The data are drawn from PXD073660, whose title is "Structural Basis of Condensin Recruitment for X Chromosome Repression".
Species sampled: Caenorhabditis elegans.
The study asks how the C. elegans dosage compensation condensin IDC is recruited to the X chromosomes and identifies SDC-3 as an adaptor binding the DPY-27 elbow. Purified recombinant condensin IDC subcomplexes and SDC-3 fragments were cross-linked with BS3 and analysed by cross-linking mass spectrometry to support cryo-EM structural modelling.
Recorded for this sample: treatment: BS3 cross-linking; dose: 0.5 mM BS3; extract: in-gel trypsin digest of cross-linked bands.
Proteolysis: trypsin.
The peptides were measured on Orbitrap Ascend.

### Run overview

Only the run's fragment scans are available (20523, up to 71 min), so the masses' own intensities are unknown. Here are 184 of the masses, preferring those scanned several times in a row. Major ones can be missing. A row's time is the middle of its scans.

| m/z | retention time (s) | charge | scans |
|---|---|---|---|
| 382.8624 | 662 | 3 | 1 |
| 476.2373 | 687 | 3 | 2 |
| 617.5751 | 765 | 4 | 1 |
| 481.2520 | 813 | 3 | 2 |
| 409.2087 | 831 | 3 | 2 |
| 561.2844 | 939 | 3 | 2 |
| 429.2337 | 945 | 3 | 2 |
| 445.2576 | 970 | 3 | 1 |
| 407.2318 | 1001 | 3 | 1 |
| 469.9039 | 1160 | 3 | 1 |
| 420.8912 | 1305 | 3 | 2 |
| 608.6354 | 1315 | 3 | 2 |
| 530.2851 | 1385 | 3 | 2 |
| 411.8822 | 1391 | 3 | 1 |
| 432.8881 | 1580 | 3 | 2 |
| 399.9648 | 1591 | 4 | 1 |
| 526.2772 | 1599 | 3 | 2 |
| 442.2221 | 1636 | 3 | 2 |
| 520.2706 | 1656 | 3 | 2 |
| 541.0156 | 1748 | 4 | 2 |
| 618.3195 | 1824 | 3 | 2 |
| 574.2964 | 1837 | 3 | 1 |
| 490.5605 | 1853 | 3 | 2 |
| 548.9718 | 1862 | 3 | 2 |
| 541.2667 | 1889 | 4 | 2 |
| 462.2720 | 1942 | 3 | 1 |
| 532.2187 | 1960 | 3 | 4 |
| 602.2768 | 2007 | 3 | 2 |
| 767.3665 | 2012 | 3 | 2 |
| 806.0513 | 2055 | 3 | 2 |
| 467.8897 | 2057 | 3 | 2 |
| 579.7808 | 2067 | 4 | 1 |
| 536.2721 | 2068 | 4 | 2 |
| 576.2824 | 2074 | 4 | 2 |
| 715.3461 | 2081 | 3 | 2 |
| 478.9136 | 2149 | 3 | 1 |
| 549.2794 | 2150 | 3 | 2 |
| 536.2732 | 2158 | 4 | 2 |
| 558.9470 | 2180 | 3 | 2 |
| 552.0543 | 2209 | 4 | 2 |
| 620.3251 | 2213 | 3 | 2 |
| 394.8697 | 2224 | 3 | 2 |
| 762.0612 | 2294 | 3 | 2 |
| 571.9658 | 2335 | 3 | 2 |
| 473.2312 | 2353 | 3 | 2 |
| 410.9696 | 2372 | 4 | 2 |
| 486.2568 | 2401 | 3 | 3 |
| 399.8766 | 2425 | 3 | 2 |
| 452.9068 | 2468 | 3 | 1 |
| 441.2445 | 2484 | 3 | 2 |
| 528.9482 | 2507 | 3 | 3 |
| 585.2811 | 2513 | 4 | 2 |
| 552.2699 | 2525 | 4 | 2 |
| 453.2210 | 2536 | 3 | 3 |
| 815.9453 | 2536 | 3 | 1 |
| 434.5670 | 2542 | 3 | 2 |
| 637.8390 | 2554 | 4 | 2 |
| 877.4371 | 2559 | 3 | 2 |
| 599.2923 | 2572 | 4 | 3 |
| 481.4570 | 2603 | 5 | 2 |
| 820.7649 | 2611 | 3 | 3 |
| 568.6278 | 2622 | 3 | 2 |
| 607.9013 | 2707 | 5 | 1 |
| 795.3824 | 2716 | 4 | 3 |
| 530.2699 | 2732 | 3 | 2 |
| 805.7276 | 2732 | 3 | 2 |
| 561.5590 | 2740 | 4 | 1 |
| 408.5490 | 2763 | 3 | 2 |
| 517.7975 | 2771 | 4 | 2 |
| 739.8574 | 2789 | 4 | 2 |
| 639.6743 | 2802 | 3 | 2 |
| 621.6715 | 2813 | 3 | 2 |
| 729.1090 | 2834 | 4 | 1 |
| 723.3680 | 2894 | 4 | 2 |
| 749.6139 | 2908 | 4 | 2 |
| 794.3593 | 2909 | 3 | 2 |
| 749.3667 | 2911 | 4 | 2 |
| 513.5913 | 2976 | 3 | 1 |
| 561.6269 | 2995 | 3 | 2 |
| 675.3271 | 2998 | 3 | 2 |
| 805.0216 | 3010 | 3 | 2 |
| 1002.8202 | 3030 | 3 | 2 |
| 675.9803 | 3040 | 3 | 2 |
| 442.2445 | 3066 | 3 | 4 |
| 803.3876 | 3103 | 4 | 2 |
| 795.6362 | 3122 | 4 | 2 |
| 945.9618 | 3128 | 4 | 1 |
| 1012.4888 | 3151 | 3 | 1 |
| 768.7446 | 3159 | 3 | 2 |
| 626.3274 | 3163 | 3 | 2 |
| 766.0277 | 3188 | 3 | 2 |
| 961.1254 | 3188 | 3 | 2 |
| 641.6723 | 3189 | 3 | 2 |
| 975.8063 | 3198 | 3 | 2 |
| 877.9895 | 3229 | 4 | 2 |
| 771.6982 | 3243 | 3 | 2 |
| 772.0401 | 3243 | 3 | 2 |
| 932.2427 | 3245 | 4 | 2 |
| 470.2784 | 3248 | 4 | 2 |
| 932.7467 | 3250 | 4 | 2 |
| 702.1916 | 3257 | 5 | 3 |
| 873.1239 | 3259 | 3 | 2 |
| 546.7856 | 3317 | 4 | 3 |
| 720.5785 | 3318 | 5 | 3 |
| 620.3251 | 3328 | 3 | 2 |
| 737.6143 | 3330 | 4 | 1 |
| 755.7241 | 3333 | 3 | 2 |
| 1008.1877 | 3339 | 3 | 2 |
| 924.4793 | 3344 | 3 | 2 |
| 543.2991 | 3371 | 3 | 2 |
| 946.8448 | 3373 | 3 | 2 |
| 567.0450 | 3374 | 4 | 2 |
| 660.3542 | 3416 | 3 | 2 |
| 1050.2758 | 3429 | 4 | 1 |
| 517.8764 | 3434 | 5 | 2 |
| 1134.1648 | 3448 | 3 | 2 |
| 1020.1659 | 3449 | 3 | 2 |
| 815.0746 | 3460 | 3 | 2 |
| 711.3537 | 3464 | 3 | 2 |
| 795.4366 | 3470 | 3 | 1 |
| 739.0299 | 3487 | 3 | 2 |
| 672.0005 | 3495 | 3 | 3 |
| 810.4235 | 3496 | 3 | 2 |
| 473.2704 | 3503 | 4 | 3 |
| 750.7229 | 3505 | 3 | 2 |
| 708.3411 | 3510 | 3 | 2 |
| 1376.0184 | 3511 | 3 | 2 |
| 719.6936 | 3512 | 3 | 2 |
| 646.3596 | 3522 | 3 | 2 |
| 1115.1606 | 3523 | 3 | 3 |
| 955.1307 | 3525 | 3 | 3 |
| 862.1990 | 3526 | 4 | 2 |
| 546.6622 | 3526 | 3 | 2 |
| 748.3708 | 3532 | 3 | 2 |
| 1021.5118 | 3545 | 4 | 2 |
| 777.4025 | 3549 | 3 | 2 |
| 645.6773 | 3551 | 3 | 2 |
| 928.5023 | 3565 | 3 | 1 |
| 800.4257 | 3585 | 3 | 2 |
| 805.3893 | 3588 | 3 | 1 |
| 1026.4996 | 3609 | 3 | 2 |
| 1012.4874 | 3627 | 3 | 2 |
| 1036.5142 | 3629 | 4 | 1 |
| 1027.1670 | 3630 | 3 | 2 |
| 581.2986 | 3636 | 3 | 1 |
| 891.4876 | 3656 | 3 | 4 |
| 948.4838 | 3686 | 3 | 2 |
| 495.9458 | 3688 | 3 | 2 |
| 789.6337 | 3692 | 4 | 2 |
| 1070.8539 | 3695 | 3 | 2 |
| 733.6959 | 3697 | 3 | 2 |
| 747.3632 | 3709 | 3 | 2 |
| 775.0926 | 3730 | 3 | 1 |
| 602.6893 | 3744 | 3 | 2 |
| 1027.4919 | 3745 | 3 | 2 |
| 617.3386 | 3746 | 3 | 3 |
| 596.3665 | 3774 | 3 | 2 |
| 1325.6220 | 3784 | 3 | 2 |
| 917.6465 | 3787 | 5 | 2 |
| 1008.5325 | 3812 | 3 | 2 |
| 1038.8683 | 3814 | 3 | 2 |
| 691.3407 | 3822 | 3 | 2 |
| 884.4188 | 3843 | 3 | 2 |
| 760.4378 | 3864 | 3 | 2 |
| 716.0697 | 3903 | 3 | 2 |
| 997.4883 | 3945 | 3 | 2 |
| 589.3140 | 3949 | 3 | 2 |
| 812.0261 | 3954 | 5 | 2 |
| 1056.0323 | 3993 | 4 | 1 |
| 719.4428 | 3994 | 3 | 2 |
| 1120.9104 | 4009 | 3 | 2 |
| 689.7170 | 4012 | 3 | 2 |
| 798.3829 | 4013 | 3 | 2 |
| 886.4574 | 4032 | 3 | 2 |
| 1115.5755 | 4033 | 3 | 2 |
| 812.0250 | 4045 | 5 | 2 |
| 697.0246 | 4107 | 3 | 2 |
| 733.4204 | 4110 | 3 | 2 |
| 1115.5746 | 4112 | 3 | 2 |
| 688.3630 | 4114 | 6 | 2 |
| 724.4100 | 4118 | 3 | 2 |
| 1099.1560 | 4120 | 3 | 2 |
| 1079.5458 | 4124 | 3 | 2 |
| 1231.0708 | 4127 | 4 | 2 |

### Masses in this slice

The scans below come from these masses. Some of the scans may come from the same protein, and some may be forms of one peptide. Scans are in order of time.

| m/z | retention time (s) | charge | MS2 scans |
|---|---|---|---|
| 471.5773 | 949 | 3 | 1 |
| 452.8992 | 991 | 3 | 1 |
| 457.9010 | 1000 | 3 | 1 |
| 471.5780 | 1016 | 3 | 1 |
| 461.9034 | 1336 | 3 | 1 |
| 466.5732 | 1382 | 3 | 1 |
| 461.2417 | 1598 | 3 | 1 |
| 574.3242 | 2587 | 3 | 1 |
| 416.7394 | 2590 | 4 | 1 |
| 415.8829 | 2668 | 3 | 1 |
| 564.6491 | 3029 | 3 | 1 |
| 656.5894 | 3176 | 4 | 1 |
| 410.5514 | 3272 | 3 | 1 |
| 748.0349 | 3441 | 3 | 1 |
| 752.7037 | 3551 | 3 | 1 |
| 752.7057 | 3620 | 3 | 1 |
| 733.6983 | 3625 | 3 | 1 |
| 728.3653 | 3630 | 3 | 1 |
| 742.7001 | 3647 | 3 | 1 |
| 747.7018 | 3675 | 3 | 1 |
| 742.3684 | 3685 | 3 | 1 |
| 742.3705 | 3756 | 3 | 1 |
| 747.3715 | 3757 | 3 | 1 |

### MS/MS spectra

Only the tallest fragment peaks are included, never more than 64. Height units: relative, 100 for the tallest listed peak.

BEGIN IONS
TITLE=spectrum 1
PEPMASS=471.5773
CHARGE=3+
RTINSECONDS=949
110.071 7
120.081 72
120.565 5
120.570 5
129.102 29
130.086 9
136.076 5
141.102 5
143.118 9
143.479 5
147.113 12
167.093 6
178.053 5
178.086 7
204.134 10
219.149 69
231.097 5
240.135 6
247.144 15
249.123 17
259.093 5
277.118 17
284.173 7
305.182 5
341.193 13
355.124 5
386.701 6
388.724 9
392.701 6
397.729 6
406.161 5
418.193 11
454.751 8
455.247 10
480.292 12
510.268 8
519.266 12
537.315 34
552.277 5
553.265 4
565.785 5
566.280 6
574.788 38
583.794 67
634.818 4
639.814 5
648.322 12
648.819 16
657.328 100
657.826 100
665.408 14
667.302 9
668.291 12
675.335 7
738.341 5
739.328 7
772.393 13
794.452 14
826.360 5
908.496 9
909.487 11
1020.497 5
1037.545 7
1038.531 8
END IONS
Annotation: 147.113 y1, 341.193 y2, 537.315 y4, 665.408 y5, 794.452 y6, 397.729 y6++, 908.496 y7, 454.751 y7++, 1037.545 y8, 583.794 y9++, 657.328 y10++, 247.144 b2, 129.102 y1-H2O, 130.086 y1-NH3, 388.724 y6-H2O++, 510.268 y8-H2O++, 574.788 y9-H2O++, 648.322 y10-H2O++, 648.819 y10-NH3++, 219.149 a2, 231.097 internal EE-CO, 249.123 internal FE-CO, 259.093 internal EE, 277.118 internal FE, 406.161 internal FEE, 110.071 immonium H, 120.081 immonium F, 657.826 y10++ isotope
Likeliest peptide: VFEENEKPVH[Carbamidomethyl]K (prob. 70%)
Protein: Zinc finger protein sdc-3 (sdc-3, P34706), if the peptide is right

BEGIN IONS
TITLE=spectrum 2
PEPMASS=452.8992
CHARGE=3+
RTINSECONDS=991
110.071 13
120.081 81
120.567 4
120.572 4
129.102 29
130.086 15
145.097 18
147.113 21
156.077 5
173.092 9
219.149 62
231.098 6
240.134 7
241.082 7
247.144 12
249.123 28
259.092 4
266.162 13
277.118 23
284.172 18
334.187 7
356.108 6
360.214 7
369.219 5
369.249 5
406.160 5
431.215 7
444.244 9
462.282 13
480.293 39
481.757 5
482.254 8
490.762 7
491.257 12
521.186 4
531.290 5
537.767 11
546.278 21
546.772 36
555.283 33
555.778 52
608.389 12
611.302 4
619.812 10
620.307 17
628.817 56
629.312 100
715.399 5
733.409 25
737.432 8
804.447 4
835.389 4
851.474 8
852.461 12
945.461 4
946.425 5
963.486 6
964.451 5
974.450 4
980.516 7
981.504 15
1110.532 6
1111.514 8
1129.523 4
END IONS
Annotation: 147.113 y1, 284.172 y2, 480.293 y4, 608.389 y5, 737.432 y6, 369.219 y6++, 852.461 y7, 981.504 y8, 491.257 y8++, 1110.532 y9, 555.778 y9++, 629.312 y10++, 247.144 b2, 974.450 b8, 129.102 y1-H2O, 130.086 y1-NH3, 266.162 y2-H2O, 462.282 y4-H2O, 360.214 y6-H2O++, 963.486 y8-H2O, 482.254 y8-H2O++, 546.772 y9-H2O++, 620.307 y10-H2O++, 219.149 a2, 231.098 internal EE-CO, 241.082 internal EE-H2O, 249.123 internal FE-CO, 259.092 internal EE, 277.118 internal FE, 334.187 internal PVH, 406.160 internal FEE, 521.186 internal FEEN[Deamidated], 110.071 immonium H, 120.081 immonium F
Likeliest peptide: VFEEN[Deamidated]EKPVHK (prob. 98%)
Protein: Zinc finger protein sdc-3 (sdc-3, P34706)

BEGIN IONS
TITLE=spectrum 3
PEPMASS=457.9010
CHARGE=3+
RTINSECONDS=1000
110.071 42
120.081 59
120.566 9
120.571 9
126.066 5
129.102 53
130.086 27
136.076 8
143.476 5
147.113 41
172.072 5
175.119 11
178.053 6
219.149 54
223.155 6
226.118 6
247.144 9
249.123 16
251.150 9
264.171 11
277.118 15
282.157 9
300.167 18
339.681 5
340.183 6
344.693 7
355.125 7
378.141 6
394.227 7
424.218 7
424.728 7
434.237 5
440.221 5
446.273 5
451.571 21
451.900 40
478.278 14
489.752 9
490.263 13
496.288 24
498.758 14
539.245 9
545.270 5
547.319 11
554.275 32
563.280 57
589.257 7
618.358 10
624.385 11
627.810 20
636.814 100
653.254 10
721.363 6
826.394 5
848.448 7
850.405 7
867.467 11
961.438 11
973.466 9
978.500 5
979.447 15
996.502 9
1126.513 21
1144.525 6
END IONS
Against scan 2, the neutral mass is about 15.01 Da heavier. The peaks in common include that scan's b2 and y1. Moved by the same mass, divided by the ion's charge: scan 2's y7 to 867.467, y8 to 996.502, y8++ to 498.758, y9++ to 563.280, y10++ to 636.814.
Annotation: 147.113 y1, 300.167 y2, 496.288 y4, 624.385 y5, 867.467 y7, 434.237 y7++, 996.502 y8, 498.758 y8++, 563.280 y9++, 636.814 y10++, 247.144 b2, 973.466 b8, 129.102 y1-H2O, 130.086 y1-NH3, 282.157 y2-H2O, 478.278 y4-H2O, 978.500 y8-H2O, 489.752 y8-H2O++, 554.275 y9-H2O++, 627.810 y10-H2O++, 219.149 a2, 451.900 prec-H2O+++, 249.123 internal FE-CO, 277.118 internal FE, 110.071 immonium H, 120.081 immonium F
Likeliest peptide: VFEENEKPVH[Oxidation]K (prob. 90%)
Protein: Zinc finger protein sdc-3 (sdc-3, P34706)

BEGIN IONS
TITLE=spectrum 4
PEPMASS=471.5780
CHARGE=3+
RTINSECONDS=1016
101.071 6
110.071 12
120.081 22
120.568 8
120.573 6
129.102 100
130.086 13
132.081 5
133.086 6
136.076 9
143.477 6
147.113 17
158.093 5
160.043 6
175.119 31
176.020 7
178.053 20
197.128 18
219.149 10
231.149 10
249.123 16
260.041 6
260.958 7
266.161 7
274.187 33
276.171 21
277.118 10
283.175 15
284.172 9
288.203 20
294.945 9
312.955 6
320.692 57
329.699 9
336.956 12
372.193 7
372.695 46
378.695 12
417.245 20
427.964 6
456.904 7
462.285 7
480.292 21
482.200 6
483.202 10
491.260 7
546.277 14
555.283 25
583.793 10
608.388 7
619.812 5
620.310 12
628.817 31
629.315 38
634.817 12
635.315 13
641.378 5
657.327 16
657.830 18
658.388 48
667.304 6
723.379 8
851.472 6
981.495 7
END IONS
Annotation: 147.113 y1, 284.172 y2, 480.292 y4, 608.388 y5, 851.472 y7, 555.283 y9++, 628.817 y10++, 130.086 y1-NH3, 266.161 y2-H2O, 462.285 y4-H2O, 546.277 y9-H2O++, 619.812 y10-H2O++, 620.310 y10-NH3++, 129.102 a1, 276.171 a2, 110.071 immonium H, 120.081 immonium F, 629.315 y10++ isotope
Likeliest peptide: [Carbamidomethyl]-VFEENEKPVHK (prob. 25%) or VFE[Carbamidomethyl]ENEKPVHK (prob. 5%) or VFEE[Carbamidomethyl]NEKPVHK (prob. 5%)
The peaks do not settle the modification site.
Protein: Zinc finger protein sdc-3 (sdc-3, P34706), if the peptide is right

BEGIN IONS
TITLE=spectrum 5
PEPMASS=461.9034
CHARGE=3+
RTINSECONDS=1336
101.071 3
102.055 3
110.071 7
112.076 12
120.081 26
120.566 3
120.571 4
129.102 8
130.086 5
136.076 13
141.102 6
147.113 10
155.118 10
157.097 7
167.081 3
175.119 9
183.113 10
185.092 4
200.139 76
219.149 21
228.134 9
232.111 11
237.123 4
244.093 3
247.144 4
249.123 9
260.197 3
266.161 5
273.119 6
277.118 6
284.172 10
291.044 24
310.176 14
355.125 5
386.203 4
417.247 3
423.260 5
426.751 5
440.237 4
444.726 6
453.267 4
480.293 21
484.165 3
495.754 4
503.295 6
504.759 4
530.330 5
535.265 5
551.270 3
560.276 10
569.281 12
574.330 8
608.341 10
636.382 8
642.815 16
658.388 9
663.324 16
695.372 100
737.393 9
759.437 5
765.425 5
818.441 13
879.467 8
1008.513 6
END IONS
Compared with scan 3, this peptide measures about 12.01 Da heavier. Recurring here: scan 3's b2 and y1. Moved by the same mass, divided by the ion's charge: that scan's y5 to 636.382, y7 to 879.467, y7++ to 440.237, y8 to 1008.513, y8++ to 504.759.
Annotation: 147.113 y1, 284.172 y2, 480.293 y4, 636.382 y5, 765.425 y6, 879.467 y7, 440.237 y7++, 1008.513 y8, 504.759 y8++, 569.281 y9++, 642.815 y10++, 247.144 b2, 129.102 y1-H2O, 130.086 y1-NH3, 266.161 y2-H2O, 495.754 y8-H2O++, 560.276 y9-H2O++, 219.149 a2, 102.055 immonium E, 110.071 immonium H, 120.081 immonium F
Likeliest peptide: VFEENEK[Formyl]PVHK (prob. 90%)
Protein: Zinc finger protein sdc-3 (sdc-3, P34706)

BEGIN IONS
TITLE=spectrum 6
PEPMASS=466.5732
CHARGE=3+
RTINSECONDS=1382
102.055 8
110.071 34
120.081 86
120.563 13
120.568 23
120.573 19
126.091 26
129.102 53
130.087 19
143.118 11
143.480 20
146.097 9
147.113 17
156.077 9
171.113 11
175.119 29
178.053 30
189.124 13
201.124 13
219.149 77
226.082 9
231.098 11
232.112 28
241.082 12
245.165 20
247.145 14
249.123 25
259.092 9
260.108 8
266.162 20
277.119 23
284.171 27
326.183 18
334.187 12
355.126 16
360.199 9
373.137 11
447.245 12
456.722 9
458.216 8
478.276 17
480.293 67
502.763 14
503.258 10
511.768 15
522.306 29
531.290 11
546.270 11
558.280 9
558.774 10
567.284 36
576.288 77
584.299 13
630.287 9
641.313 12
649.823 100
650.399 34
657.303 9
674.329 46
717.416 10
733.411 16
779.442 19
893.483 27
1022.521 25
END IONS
Compared with scan 5, the neutral mass is about 14.01 Da heavier. Recurring here: scan 5's b2, y1, y2 and y4. Shifted by that mass, divided by the ion's charge: scan 5's y5 to 650.399, y6 to 779.442, y7 to 893.483, y7++ to 447.245, y8 to 1022.521.
Annotation: 147.113 y1, 284.171 y2, 480.293 y4, 650.399 y5, 779.442 y6, 893.483 y7, 447.245 y7++, 1022.521 y8, 511.768 y8++, 576.288 y9++, 649.823 y10++, 247.145 b2, 129.102 y1-H2O, 130.087 y1-NH3, 266.162 y2-H2O, 502.763 y8-H2O++, 503.258 y8-NH3++, 567.284 y9-H2O++, 641.313 y10-NH3++, 219.149 a2, 231.098 internal EE-CO, 241.082 internal EE-H2O, 249.123 internal FE-CO, 259.092 internal EE, 277.119 internal FE, 334.187 internal PVH, 355.126 internal EEN-H2O, 373.137 internal EEN, 102.055 immonium E, 110.071 immonium H, 120.081 immonium F, 126.091 immonium K(ac)-NH3, 143.118 immonium K(ac)
Likeliest peptide: VFEENEK[Acetyl]PVHK (prob. 90%)
Protein: Zinc finger protein sdc-3 (sdc-3, P34706)

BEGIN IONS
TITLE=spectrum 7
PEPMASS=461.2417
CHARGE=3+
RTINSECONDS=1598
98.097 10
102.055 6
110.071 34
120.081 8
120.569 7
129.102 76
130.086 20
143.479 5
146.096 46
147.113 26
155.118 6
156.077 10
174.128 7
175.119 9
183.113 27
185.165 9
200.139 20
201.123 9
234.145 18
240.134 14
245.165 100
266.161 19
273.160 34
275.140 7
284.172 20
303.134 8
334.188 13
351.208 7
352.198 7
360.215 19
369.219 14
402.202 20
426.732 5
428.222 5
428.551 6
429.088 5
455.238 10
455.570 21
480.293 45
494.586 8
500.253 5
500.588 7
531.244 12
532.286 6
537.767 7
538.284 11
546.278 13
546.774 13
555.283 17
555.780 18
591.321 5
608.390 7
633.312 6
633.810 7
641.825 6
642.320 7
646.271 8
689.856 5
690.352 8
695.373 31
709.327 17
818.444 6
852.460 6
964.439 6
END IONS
Against scan 5, the neutral mass is about 1.99 Da lighter. Recurring here: scan 5's y1, y2 and y4.
Annotation: 147.113 y1, 284.172 y2, 480.293 y4, 608.390 y5, 369.219 y6++, 555.283 y9++, 273.160 b2, 402.202 b3, 531.244 b4, 129.102 y1-H2O, 130.086 y1-NH3, 266.161 y2-H2O, 360.215 y6-H2O++, 546.278 y9-H2O++, 546.774 y9-NH3++, 98.097 a1, 245.165 a2, 455.238 prec-H2O+++, 455.570 prec-NH3+++, 334.188 internal PVH, 102.055 immonium E, 110.071 immonium H, 120.081 immonium F, 555.780 y9++ isotope
Likeliest peptide: [Delta:H(2)C(2)]-VFEENEKPVHK (prob. 80%)
Protein: Zinc finger protein sdc-3 (sdc-3, P34706), if the peptide is right

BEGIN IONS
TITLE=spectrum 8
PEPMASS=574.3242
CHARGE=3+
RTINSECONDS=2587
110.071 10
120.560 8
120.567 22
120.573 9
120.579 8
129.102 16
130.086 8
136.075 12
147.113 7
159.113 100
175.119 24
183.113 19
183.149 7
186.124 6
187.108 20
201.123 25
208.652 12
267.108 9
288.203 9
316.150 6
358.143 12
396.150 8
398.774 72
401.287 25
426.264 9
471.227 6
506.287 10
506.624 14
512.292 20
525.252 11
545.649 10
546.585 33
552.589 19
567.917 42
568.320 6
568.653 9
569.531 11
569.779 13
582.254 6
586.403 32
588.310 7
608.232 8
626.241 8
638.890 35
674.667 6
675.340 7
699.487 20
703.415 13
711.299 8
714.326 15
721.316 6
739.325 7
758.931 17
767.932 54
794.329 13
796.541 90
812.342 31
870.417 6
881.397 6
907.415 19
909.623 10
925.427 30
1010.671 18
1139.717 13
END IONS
Annotation: 175.119 y1, 288.203 y2, 401.287 y3, 586.403 y4, 699.487 y5, 796.541 y6, 398.774 y6++, 909.623 y7, 1010.671 y8, 1139.717 y9, 638.890 y10++, 703.415 y11++, 767.932 y12++, 512.292 y12+++, 187.108 b2, 316.150 b3, 582.254 b5, 711.299 b6, 812.342 b7, 925.427 b8, 758.931 y12-H2O++, 794.329 b7-H2O, 907.415 b8-H2O, 159.113 a2, 568.320 prec-H2O+++, 568.653 prec-NH3+++, 267.108 internal EH, 396.150 internal EEH, 110.071 immonium H
Likeliest peptide: SVEEHETLPLK[Carbamidomethyl]IIR (prob. 90%)
Protein: Zinc finger protein sdc-3 (sdc-3, P34706)

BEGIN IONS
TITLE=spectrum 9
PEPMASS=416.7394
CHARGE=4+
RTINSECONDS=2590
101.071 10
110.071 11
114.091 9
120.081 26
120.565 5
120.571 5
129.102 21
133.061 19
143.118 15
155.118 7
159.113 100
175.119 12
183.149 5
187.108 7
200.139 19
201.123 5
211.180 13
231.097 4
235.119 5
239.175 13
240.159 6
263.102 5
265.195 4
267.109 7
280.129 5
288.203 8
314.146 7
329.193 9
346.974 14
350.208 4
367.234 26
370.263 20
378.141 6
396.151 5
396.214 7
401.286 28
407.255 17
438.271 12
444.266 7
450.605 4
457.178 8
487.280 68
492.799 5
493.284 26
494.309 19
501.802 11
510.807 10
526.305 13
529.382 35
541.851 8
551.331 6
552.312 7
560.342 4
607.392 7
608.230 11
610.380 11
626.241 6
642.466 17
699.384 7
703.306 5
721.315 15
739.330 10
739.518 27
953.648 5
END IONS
Against scan 8, the neutral mass is about 57.02 Da lighter. Shared peaks include scan 8's b2, y1, y2 and y3. Shifted by that mass, divided by the ion's charge: scan 8's y4 to 529.382, y5 to 642.466, y6 to 739.518, y6++ to 370.263, y8 to 953.648.
Annotation: 175.119 y1, 288.203 y2, 401.286 y3, 529.382 y4, 265.195 y4++, 642.466 y5, 739.518 y6, 370.263 y6++, 953.648 y8, 541.851 y9++, 610.380 y10++, 407.255 y10+++, 493.284 y12+++, 526.305 y13+++, 187.108 b2, 159.113 a2, 231.097 internal ET, 267.109 internal EH, 378.141 internal EEH-H2O, 396.151 internal EEH, 110.071 immonium H
Likeliest peptide: SVEEHETLPLKIIR (prob. 99%)
Protein: Zinc finger protein sdc-3 (sdc-3, P34706)

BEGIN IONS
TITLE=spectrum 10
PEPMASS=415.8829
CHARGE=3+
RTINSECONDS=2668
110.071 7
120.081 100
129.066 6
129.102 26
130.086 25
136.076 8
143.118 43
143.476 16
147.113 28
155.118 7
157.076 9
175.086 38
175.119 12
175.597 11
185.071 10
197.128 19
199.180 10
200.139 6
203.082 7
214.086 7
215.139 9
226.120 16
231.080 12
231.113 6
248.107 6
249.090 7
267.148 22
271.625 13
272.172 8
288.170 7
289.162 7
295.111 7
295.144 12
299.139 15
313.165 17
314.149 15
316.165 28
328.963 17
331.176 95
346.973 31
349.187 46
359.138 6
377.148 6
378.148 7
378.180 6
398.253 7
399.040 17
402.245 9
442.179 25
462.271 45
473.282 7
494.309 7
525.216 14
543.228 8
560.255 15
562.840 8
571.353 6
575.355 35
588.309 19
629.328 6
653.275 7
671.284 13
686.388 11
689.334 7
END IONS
Annotation: 147.113 y1, 349.187 y2, 462.271 y3, 575.355 y4, 295.144 b2, 442.179 b3, 543.228 b4, 671.284 b5, 129.102 y1-H2O, 130.086 y1-NH3, 331.176 y2-H2O, 686.388 y5-NH3, 378.180 b3-CH4SO, 525.216 b4-H2O, 653.275 b5-H2O, 267.148 a2, 359.138 internal M[Oxidation]TQ-H2O, 377.148 internal M[Oxidation]TQ, 120.081 immonium F
Likeliest peptide: FFM[Oxidation]TQIIW[Oxidation]K (prob. 90%)
Protein: Zinc finger protein sdc-3 (sdc-3, P34706)

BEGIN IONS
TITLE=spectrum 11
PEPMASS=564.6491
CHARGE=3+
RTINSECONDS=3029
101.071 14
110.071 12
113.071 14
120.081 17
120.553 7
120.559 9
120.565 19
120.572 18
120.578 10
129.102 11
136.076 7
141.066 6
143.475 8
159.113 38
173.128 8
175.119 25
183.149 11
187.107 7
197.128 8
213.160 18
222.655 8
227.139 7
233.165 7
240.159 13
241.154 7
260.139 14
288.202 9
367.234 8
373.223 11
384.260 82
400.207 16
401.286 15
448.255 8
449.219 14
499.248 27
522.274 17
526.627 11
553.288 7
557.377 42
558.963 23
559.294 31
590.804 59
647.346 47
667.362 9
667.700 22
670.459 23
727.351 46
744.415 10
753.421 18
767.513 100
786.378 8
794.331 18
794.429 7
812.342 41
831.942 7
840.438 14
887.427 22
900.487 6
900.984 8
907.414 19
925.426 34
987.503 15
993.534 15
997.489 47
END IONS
Compared with scan 9, this peptide measures about 28.00 Da heavier. Recurring here: scan 9's b2, y1, y2 and y3. Moved by the same mass, divided by the ion's charge: scan 9's y4 to 557.377, y5 to 670.459, y6 to 767.513, y6++ to 384.260.
Annotation: 175.119 y1, 288.202 y2, 401.286 y3, 557.377 y4, 670.459 y5, 767.513 y6, 384.260 y6++, 753.421 y12++, 187.107 b2, 812.342 b7, 925.426 b8, 744.415 y12-H2O++, 794.331 b7-H2O, 907.414 b8-H2O, 159.113 a2, 367.234 internal PLK[Formyl], 110.071 immonium H
Likeliest peptide: SVEEHETLPLK[Formyl]IIR (prob. 90%)
Protein: Zinc finger protein sdc-3 (sdc-3, P34706)

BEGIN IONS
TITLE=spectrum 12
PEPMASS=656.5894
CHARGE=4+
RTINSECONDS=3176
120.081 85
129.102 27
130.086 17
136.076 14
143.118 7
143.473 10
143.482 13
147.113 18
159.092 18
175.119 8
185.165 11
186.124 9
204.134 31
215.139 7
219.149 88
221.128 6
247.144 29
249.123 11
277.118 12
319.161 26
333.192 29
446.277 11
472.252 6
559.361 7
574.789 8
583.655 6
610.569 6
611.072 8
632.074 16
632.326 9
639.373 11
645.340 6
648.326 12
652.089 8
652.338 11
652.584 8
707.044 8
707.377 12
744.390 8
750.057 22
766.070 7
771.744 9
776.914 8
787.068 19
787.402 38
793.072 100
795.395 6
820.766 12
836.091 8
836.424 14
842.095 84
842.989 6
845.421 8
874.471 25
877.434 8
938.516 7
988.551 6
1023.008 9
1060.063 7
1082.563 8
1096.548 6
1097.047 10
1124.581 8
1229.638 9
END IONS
Annotation: 147.113 y1, 333.192 y2, 446.277 y3, 559.361 y4, 1082.563 y8, 1229.638 y9, 472.252 y10+++, 874.471 y13++, 938.516 y14++, 1060.063 y16++, 707.044 y16+++, 1124.581 y17++, 750.057 y17+++, 793.072 y18+++, 842.095 y19+++, 247.144 b2, 129.102 y1-H2O, 130.086 y1-NH3, 219.149 a2, 652.089 prec-H2O++++, 652.338 prec-NH3++++, 249.123 internal FE-CO, 277.118 internal FE, 120.081 immonium F, 159.092 immonium W, 652.584 prec-NH3++++ isotope, 707.377 y16+++ isotope
Likeliest peptide: VFEENEKPVHK[Carbamidomethyl]FFM[Oxidation]TQIIWK (prob. 45%) or VFEENEKPVH[Carbamidomethyl]KFFM[Oxidation]TQIIWK (prob. 40%)
The peaks do not settle the modification site.
Protein: Zinc finger protein sdc-3 (sdc-3, P34706)

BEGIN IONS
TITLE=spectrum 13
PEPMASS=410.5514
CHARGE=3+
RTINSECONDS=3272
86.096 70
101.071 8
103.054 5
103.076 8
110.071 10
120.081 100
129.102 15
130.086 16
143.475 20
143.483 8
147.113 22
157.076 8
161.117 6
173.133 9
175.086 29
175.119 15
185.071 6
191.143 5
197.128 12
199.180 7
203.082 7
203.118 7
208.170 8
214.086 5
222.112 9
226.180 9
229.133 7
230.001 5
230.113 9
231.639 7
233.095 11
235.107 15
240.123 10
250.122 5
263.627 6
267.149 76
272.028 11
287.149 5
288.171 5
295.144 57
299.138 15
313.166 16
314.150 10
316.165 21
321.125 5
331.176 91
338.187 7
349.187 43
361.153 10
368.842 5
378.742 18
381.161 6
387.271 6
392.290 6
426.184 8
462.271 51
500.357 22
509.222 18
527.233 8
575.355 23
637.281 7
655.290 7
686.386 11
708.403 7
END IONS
Against scan 10, the neutral mass is about 15.99 Da lighter. The peaks in common include that scan's b2, y1, y2, y3 and y4. Shifted by that mass: scan 10's b3 to 426.184, b4 to 527.233, b5 to 655.290.
Annotation: 147.113 y1, 349.187 y2, 462.271 y3, 231.639 y3++, 575.355 y4, 295.144 b2, 426.184 b3, 527.233 b4, 655.290 b5, 129.102 y1-H2O, 130.086 y1-NH3, 331.176 y2-H2O, 686.386 y5-NH3, 509.222 b4-H2O, 637.281 b5-H2O, 267.149 a2, 230.113 internal TQ, 233.095 internal MT, 288.171 internal IW[Oxidation]-CO, 316.165 internal IW[Oxidation], 361.153 internal MTQ, 86.096 immonium L/I, 101.071 immonium Q, 120.081 immonium F
Likeliest peptide: FFMTQIIW[Oxidation]K (prob. 90%)
Protein: Zinc finger protein sdc-3 (sdc-3, P34706)

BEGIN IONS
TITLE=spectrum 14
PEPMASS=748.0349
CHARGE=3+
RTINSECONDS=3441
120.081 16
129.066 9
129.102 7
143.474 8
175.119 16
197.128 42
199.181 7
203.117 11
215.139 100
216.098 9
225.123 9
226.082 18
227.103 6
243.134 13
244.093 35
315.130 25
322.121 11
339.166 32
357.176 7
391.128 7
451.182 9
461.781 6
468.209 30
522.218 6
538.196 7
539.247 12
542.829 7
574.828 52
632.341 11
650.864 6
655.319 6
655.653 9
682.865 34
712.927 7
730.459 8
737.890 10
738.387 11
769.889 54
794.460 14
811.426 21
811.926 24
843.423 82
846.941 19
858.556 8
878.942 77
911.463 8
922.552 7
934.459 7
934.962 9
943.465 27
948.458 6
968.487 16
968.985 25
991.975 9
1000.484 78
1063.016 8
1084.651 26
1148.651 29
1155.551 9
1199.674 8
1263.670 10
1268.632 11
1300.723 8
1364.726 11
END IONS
Annotation: none made
Likeliest peptide: none found

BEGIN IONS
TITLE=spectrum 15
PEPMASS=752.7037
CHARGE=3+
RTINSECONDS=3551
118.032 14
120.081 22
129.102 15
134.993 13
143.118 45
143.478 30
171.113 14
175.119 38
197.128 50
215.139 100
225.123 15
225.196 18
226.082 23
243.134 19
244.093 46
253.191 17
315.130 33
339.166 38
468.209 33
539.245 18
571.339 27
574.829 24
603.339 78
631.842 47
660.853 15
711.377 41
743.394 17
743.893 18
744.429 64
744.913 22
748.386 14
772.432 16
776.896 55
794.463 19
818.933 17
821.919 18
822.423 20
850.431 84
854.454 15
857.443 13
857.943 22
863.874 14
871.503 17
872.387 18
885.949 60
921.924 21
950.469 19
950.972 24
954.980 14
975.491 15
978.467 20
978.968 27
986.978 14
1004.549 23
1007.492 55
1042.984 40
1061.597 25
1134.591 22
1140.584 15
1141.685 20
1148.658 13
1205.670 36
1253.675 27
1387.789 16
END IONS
Annotation: 175.119 y1, 794.463 y6, 1205.670 y9, 603.339 y9++, 660.853 y10++, 711.377 y11++, 776.896 y12++, 850.431 y13++, 885.949 y14++, 950.469 y15++, 1007.492 y16++, 243.134 b2, 571.339 y9-CH4SO++, 975.491 y16-CH4SO++, 225.123 b2-H2O, 339.166 b3-H2O, 468.209 b4-H2O, 539.245 b5-H2O, 215.139 a2, 226.082 internal NE-H2O, 244.093 internal NE, 315.130 internal NEA, 120.081 immonium F, 950.972 y15++ isotope
Likeliest peptide: EINEAFMTDPEK[Carbamidomethyl]FM[Oxidation]LLVR (prob. 50%) or EINEAFMTDPE[Carbamidomethyl]KFM[Oxidation]LLVR (prob. 20%)
The peaks do not settle the modification site.
Protein: Zinc finger protein sdc-3 (sdc-3, P34706), if the peptide is right

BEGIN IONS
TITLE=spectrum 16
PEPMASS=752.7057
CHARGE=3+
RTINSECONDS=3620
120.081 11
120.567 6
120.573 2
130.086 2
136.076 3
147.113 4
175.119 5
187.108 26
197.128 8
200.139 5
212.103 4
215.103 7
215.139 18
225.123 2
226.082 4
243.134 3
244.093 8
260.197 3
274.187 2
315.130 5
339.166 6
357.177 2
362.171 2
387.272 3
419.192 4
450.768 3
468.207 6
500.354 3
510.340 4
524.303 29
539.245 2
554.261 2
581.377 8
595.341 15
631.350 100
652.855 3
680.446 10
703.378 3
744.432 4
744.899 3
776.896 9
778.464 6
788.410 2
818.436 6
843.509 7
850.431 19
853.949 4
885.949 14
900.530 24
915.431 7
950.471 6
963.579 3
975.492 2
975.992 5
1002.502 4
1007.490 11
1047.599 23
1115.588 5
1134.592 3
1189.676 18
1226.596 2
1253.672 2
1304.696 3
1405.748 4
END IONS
Annotation: 175.119 y1, 274.187 y2, 387.272 y3, 500.354 y4, 778.464 y6, 963.579 y7, 1189.676 y9, 595.341 y9++, 1304.696 y10, 652.855 y10++, 1405.748 y11, 703.378 y11++, 776.896 y12++, 850.431 y13++, 885.949 y14++, 950.471 y15++, 1007.490 y16++, 243.134 b2, 357.177 b3, 744.899 y12-CH4SO++, 818.436 y13-CH4SO++, 853.949 y14-CH4SO++, 975.492 y16-CH4SO++, 225.123 b2-H2O, 339.166 b3-H2O, 468.207 b4-H2O, 539.245 b5-H2O, 215.139 a2, 315.130 internal NEA, 120.081 immonium F, 975.992 y16-CH4SO++ isotope
Likeliest peptide: EINEAFM[Oxidation]TDPEK[Carbamidomethyl]FMLLVR (prob. 85%)
Protein: Zinc finger protein sdc-3 (sdc-3, P34706)

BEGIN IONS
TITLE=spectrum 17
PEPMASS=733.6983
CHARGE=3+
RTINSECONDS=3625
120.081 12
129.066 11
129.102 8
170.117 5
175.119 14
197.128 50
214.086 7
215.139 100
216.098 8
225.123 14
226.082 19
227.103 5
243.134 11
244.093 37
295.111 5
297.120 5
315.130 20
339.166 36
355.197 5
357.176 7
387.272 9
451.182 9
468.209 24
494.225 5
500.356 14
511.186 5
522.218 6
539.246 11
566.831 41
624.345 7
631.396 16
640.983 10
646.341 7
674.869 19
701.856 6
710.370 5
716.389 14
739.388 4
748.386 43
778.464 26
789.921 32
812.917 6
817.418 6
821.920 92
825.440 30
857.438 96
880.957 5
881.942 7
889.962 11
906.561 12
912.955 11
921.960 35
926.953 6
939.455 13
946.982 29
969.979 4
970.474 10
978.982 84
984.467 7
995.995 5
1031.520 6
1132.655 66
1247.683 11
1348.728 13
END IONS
Against scan 16, the neutral mass is about 57.02 Da lighter. The peaks in common include that scan's b2, b3, y1, y3, y4 and y6. Moved by the same mass, divided by the ion's charge: scan 16's y7 to 906.561, y9 to 1132.655, y9++ to 566.831, y10 to 1247.683, y10++ to 624.345.
Annotation: 175.119 y1, 387.272 y3, 500.356 y4, 631.396 y5, 778.464 y6, 906.561 y7, 1132.655 y9, 566.831 y9++, 1247.683 y10, 624.345 y10++, 1348.728 y11, 674.869 y11++, 748.386 y12++, 821.920 y13++, 857.438 y14++, 921.960 y15++, 978.982 y16++, 243.134 b2, 357.176 b3, 716.389 y12-CH4SO++, 739.388 y12-H2O++, 789.921 y13-CH4SO++, 812.917 y13-H2O++, 825.440 y14-CH4SO++, 889.962 y15-CH4SO++, 912.955 y15-H2O++, 946.982 y16-CH4SO++, 969.979 y16-H2O++, 970.474 y16-NH3++, 225.123 b2-H2O, 339.166 b3-H2O, 468.209 b4-H2O, 539.246 b5-H2O, 215.139 a2, 216.098 internal NE-CO, 226.082 internal NE-H2O, 227.103 internal PE, 244.093 internal NE, 295.111 internal FM[Oxidation], 297.120 internal NEA-H2O, 315.130 internal NEA, 355.197 internal PEK, 511.186 internal FM[Oxidation]TD, 120.081 immonium F
Likeliest peptide: EINEAFM[Oxidation]TDPEKFMLLVR (prob. 99%)
Protein: Zinc finger protein sdc-3 (sdc-3, P34706)

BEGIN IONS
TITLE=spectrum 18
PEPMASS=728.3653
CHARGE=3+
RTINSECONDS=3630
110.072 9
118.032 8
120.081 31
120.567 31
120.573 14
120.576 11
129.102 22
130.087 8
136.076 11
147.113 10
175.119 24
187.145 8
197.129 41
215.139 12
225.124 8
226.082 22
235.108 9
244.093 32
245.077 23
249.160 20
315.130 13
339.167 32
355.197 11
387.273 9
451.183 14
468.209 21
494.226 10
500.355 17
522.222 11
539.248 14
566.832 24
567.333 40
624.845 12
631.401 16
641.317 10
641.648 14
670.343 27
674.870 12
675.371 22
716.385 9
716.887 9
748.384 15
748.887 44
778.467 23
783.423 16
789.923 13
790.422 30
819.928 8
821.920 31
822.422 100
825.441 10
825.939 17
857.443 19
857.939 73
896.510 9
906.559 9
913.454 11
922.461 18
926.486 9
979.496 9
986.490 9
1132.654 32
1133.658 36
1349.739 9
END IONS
Compared with scan 17, the neutral mass is about 16.00 Da lighter. Recurring here: that scan's y3, y4, y5, y6, y7, y9, y9++ and y11++.
Annotation: 175.119 y1, 387.273 y3, 500.355 y4, 631.401 y5, 778.467 y6, 906.559 y7, 1132.654 y9, 566.832 y9++, 674.870 y11++, 225.124 b2-H2O, 339.167 b3-H2O, 468.209 b4-H2O, 539.248 b5-H2O, 215.139 a2, 315.130 internal NEA, 355.197 internal PEK, 120.081 immonium F, 1133.658 y9 isotope
Likeliest peptide: EINEAFMTDPEKFMLLVR (prob. 90%)
Protein: Zinc finger protein sdc-3 (sdc-3, P34706)

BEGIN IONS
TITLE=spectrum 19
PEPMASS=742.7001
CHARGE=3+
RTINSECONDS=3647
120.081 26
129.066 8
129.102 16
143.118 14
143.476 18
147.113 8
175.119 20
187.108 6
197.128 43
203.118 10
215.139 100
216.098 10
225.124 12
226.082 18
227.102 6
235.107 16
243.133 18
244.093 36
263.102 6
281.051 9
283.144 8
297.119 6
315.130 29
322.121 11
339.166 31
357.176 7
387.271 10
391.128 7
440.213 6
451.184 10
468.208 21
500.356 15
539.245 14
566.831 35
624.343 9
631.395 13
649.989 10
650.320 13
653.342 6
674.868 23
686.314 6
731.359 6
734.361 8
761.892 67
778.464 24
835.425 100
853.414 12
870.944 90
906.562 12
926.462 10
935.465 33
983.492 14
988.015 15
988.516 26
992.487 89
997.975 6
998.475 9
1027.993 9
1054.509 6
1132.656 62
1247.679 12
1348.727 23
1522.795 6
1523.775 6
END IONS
Annotation: none made
Likeliest peptide: unknown

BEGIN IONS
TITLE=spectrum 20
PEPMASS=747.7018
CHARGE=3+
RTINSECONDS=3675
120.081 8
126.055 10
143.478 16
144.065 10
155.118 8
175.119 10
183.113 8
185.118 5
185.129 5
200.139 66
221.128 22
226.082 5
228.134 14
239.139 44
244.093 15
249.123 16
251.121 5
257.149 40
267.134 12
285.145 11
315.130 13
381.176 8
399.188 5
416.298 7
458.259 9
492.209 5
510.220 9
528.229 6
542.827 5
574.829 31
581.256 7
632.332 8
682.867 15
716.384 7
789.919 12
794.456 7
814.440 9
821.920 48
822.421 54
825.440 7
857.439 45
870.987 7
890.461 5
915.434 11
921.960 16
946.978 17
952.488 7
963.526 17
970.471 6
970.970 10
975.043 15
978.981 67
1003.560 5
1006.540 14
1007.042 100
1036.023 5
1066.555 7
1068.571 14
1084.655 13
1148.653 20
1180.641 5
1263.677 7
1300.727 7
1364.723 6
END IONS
Annotation: 175.119 y1, 794.456 y6, 1148.653 y9, 574.829 y9++, 1263.677 y10, 1364.723 y11, 682.867 y11++, 821.920 y13++, 857.439 y14++, 921.960 y15++, 978.981 y16++, 285.145 b2, 399.188 b3, 528.229 b4, 1084.655 y9-CH4SO, 542.827 y9-CH4SO++, 1300.727 y11-CH4SO, 789.919 y13-CH4SO++, 825.440 y14-CH4SO++, 946.978 y16-CH4SO++, 970.471 y16-NH3++, 267.134 b2-H2O, 381.176 b3-H2O, 510.220 b4-H2O, 581.256 b5-H2O, 144.065 a1, 257.149 a2, 315.130 internal NEA, 120.081 immonium F, 822.421 y13++ isotope, 970.970 y16-NH3++ isotope
Likeliest peptide: [Acetyl]-EINEAFMTDPEKFM[Oxidation]LLVR (prob. 35%)
Protein: Zinc finger protein sdc-3 (sdc-3, P34706), if the peptide is right

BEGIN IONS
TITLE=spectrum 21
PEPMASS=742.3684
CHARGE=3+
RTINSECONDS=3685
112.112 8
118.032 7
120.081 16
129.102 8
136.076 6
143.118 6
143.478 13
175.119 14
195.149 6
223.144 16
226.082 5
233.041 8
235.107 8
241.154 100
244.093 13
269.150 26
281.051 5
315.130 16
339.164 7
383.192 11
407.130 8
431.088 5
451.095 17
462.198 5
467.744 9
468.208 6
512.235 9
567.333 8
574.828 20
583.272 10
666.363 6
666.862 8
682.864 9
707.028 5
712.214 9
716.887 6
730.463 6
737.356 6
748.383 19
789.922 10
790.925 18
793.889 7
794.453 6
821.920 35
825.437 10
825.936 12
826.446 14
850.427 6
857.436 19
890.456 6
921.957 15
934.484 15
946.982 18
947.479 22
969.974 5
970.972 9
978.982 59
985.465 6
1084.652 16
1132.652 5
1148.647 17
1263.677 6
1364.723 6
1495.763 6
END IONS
Relative to scan 17, this peptide measures about 26.01 Da heavier. Recurring here: that scan's y1, y12++, y13++, y14++, y15++ and y16++. Shifted by that mass: that scan's b2 to 269.150, b3 to 383.192.
Annotation: 175.119 y1, 794.453 y6, 1148.647 y9, 574.828 y9++, 1263.677 y10, 1364.723 y11, 682.864 y11++, 1495.763 y12, 748.383 y12++, 821.920 y13++, 857.436 y14++, 921.957 y15++, 978.982 y16++, 269.150 b2, 383.192 b3, 512.235 b4, 583.272 b5, 730.463 y6-CH4SO, 1084.652 y9-CH4SO, 789.922 y13-CH4SO++, 825.437 y14-CH4SO++, 946.982 y16-CH4SO++, 969.974 y16-H2O++, 241.154 a2, 226.082 internal NE-H2O, 244.093 internal NE, 315.130 internal NEA, 462.198 internal NEAF, 120.081 immonium F, 825.936 y14-CH4SO++ isotope, 947.479 y16-CH4SO++ isotope
Likeliest peptide: [Delta:H(2)C(2)]-EINEAFMTDPEKFM[Oxidation]LLVR (prob. 85%)
Protein: Zinc finger protein sdc-3 (sdc-3, P34706)

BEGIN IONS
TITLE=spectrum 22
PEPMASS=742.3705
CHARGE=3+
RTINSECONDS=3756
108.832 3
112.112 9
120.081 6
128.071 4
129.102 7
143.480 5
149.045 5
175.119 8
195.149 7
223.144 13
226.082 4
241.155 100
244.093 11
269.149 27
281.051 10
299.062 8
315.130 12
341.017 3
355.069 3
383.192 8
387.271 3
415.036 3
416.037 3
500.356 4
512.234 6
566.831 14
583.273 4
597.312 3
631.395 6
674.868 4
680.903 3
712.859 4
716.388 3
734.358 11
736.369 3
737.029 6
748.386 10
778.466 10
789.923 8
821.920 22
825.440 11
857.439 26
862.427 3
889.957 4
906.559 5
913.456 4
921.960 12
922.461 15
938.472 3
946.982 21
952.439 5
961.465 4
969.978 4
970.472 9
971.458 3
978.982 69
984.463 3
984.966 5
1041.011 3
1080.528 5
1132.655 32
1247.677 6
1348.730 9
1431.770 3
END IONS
The same precursor as scan 21. A modification may sit on another residue here, which would move the fragments between the two sites. Recurring here: scan 21's b4, b5, y1, y12++, y13++, y14++, y15++ and y16++.
Annotation: 175.119 y1, 387.271 y3, 500.356 y4, 631.395 y5, 778.466 y6, 906.559 y7, 1132.655 y9, 566.831 y9++, 1247.677 y10, 1348.730 y11, 674.868 y11++, 748.386 y12++, 821.920 y13++, 857.439 y14++, 921.960 y15++, 978.982 y16++, 269.149 b2, 383.192 b3, 512.234 b4, 583.273 b5, 1431.770 y12-CH4SO, 716.388 y12-CH4SO++, 789.923 y13-CH4SO++, 825.440 y14-CH4SO++, 889.957 y15-CH4SO++, 946.982 y16-CH4SO++, 969.978 y16-H2O++, 970.472 y16-NH3++, 128.071 a1, 241.155 a2, 736.369 prec-H2O+++, 226.082 internal NE-H2O, 244.093 internal NE, 315.130 internal NEA, 120.081 immonium F, 922.461 y15++ isotope
Likeliest peptide: [Delta:H(2)C(2)]-EINEAFM[Oxidation]TDPEKFMLLVR (prob. 90%)
Protein: Zinc finger protein sdc-3 (sdc-3, P34706)

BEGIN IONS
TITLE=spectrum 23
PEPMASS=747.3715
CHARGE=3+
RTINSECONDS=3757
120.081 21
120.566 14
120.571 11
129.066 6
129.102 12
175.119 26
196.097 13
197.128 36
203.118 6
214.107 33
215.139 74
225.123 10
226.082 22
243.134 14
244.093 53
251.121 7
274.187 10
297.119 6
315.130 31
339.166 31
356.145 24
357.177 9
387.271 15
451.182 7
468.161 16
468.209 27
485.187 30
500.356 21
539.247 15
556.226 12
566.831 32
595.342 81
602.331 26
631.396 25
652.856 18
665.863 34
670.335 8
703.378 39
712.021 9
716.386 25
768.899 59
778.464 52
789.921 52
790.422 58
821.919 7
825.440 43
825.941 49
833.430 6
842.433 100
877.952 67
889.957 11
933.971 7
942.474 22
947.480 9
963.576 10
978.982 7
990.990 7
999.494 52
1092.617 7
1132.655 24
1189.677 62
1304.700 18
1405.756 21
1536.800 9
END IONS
Against scan 18, the neutral mass is about 57.02 Da heavier. Shared peaks include that scan's y1, y3, y4, y5 and y6. Moved by the same mass, divided by the ion's charge: that scan's y7 to 963.576, y9 to 1189.677, y9++ to 595.342, y11++ to 703.378.
Annotation: 175.119 y1, 274.187 y2, 387.271 y3, 500.356 y4, 631.396 y5, 778.464 y6, 963.576 y7, 1092.617 y8, 1189.677 y9, 595.342 y9++, 1304.700 y10, 652.856 y10++, 1405.756 y11, 703.378 y11++, 1536.800 y12, 768.899 y12++, 842.433 y13++, 877.952 y14++, 942.474 y15++, 999.494 y16++, 243.134 b2, 357.177 b3, 833.430 y13-H2O++, 990.990 y16-NH3++, 225.123 b2-H2O, 339.166 b3-H2O, 468.209 b4-H2O, 539.247 b5-H2O, 215.139 a2, 226.082 internal NE-H2O, 244.093 internal NE, 297.119 internal NEA-H2O, 315.130 internal NEA, 120.081 immonium F
Likeliest peptide: EINEAFMTDPEK[Carbamidomethyl]FMLLVR (prob. 70%) or EINEAFMTDPE[Carbamidomethyl]KFMLLVR (prob. 5%)
The peaks do not settle the modification site.
Protein: Zinc finger protein sdc-3 (sdc-3, P34706), if the peptide is right

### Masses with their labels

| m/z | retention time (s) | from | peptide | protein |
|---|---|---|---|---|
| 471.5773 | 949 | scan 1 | VFEENEKPVH[Carbamidomethyl]K (uncertain) | sdc-3, if the peptide is right |
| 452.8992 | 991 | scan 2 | VFEEN[Deamidated]EKPVHK | sdc-3 |
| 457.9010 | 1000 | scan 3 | VFEENEKPVH[Oxidation]K | sdc-3 |
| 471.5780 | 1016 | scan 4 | [Carbamidomethyl]-VFEENEKPVHK (only a guess) | sdc-3, if the peptide is right |
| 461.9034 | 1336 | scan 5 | VFEENEK[Formyl]PVHK | sdc-3 |
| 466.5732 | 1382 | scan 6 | VFEENEK[Acetyl]PVHK | sdc-3 |
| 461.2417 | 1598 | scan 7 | [Delta:H(2)C(2)]-VFEENEKPVHK (uncertain) | sdc-3, if the peptide is right |
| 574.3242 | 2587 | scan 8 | SVEEHETLPLK[Carbamidomethyl]IIR | sdc-3 |
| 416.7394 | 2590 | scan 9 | SVEEHETLPLKIIR | sdc-3 |
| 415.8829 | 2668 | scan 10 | FFM[Oxidation]TQIIW[Oxidation]K | sdc-3 |
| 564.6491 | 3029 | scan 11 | SVEEHETLPLK[Formyl]IIR | sdc-3 |
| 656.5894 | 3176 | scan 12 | VFEENEKPVHK[Carbamidomethyl]FFM[Oxidation]TQIIWK (site uncertain) | sdc-3 |
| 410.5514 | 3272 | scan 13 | FFMTQIIW[Oxidation]K | sdc-3 |
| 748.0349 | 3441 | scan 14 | no label | - |
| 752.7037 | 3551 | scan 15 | EINEAFMTDPEK[Carbamidomethyl]FM[Oxidation]LLVR (uncertain) | sdc-3, if the peptide is right |
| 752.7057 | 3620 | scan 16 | EINEAFM[Oxidation]TDPEK[Carbamidomethyl]FMLLVR | sdc-3 |
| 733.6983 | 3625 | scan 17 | EINEAFM[Oxidation]TDPEKFMLLVR | sdc-3 |
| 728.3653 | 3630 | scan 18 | EINEAFMTDPEKFMLLVR | sdc-3 |
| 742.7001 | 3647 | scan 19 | no label | - |
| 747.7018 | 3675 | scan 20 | [Acetyl]-EINEAFMTDPEKFM[Oxidation]LLVR (only a guess) | sdc-3, if the peptide is right |
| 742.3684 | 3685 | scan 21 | [Delta:H(2)C(2)]-EINEAFMTDPEKFM[Oxidation]LLVR | sdc-3 |
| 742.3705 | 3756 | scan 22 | [Delta:H(2)C(2)]-EINEAFM[Oxidation]TDPEKFMLLVR | sdc-3 |
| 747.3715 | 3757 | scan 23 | EINEAFMTDPEK[Carbamidomethyl]FMLLVR (uncertain) | sdc-3, if the peptide is right |

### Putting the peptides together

- Scans 2, 3, 5, 6, 8, 9, 10, 11, 12, 13, 16, 17, 18, 21 and 22: 5 peptides of Zinc finger protein sdc-3 (sdc-3, P34706). These scans cover residues 1788-1839 of its 2150 residues. Scans 1, 4, 7, 15, 20 and 23 may belong here too.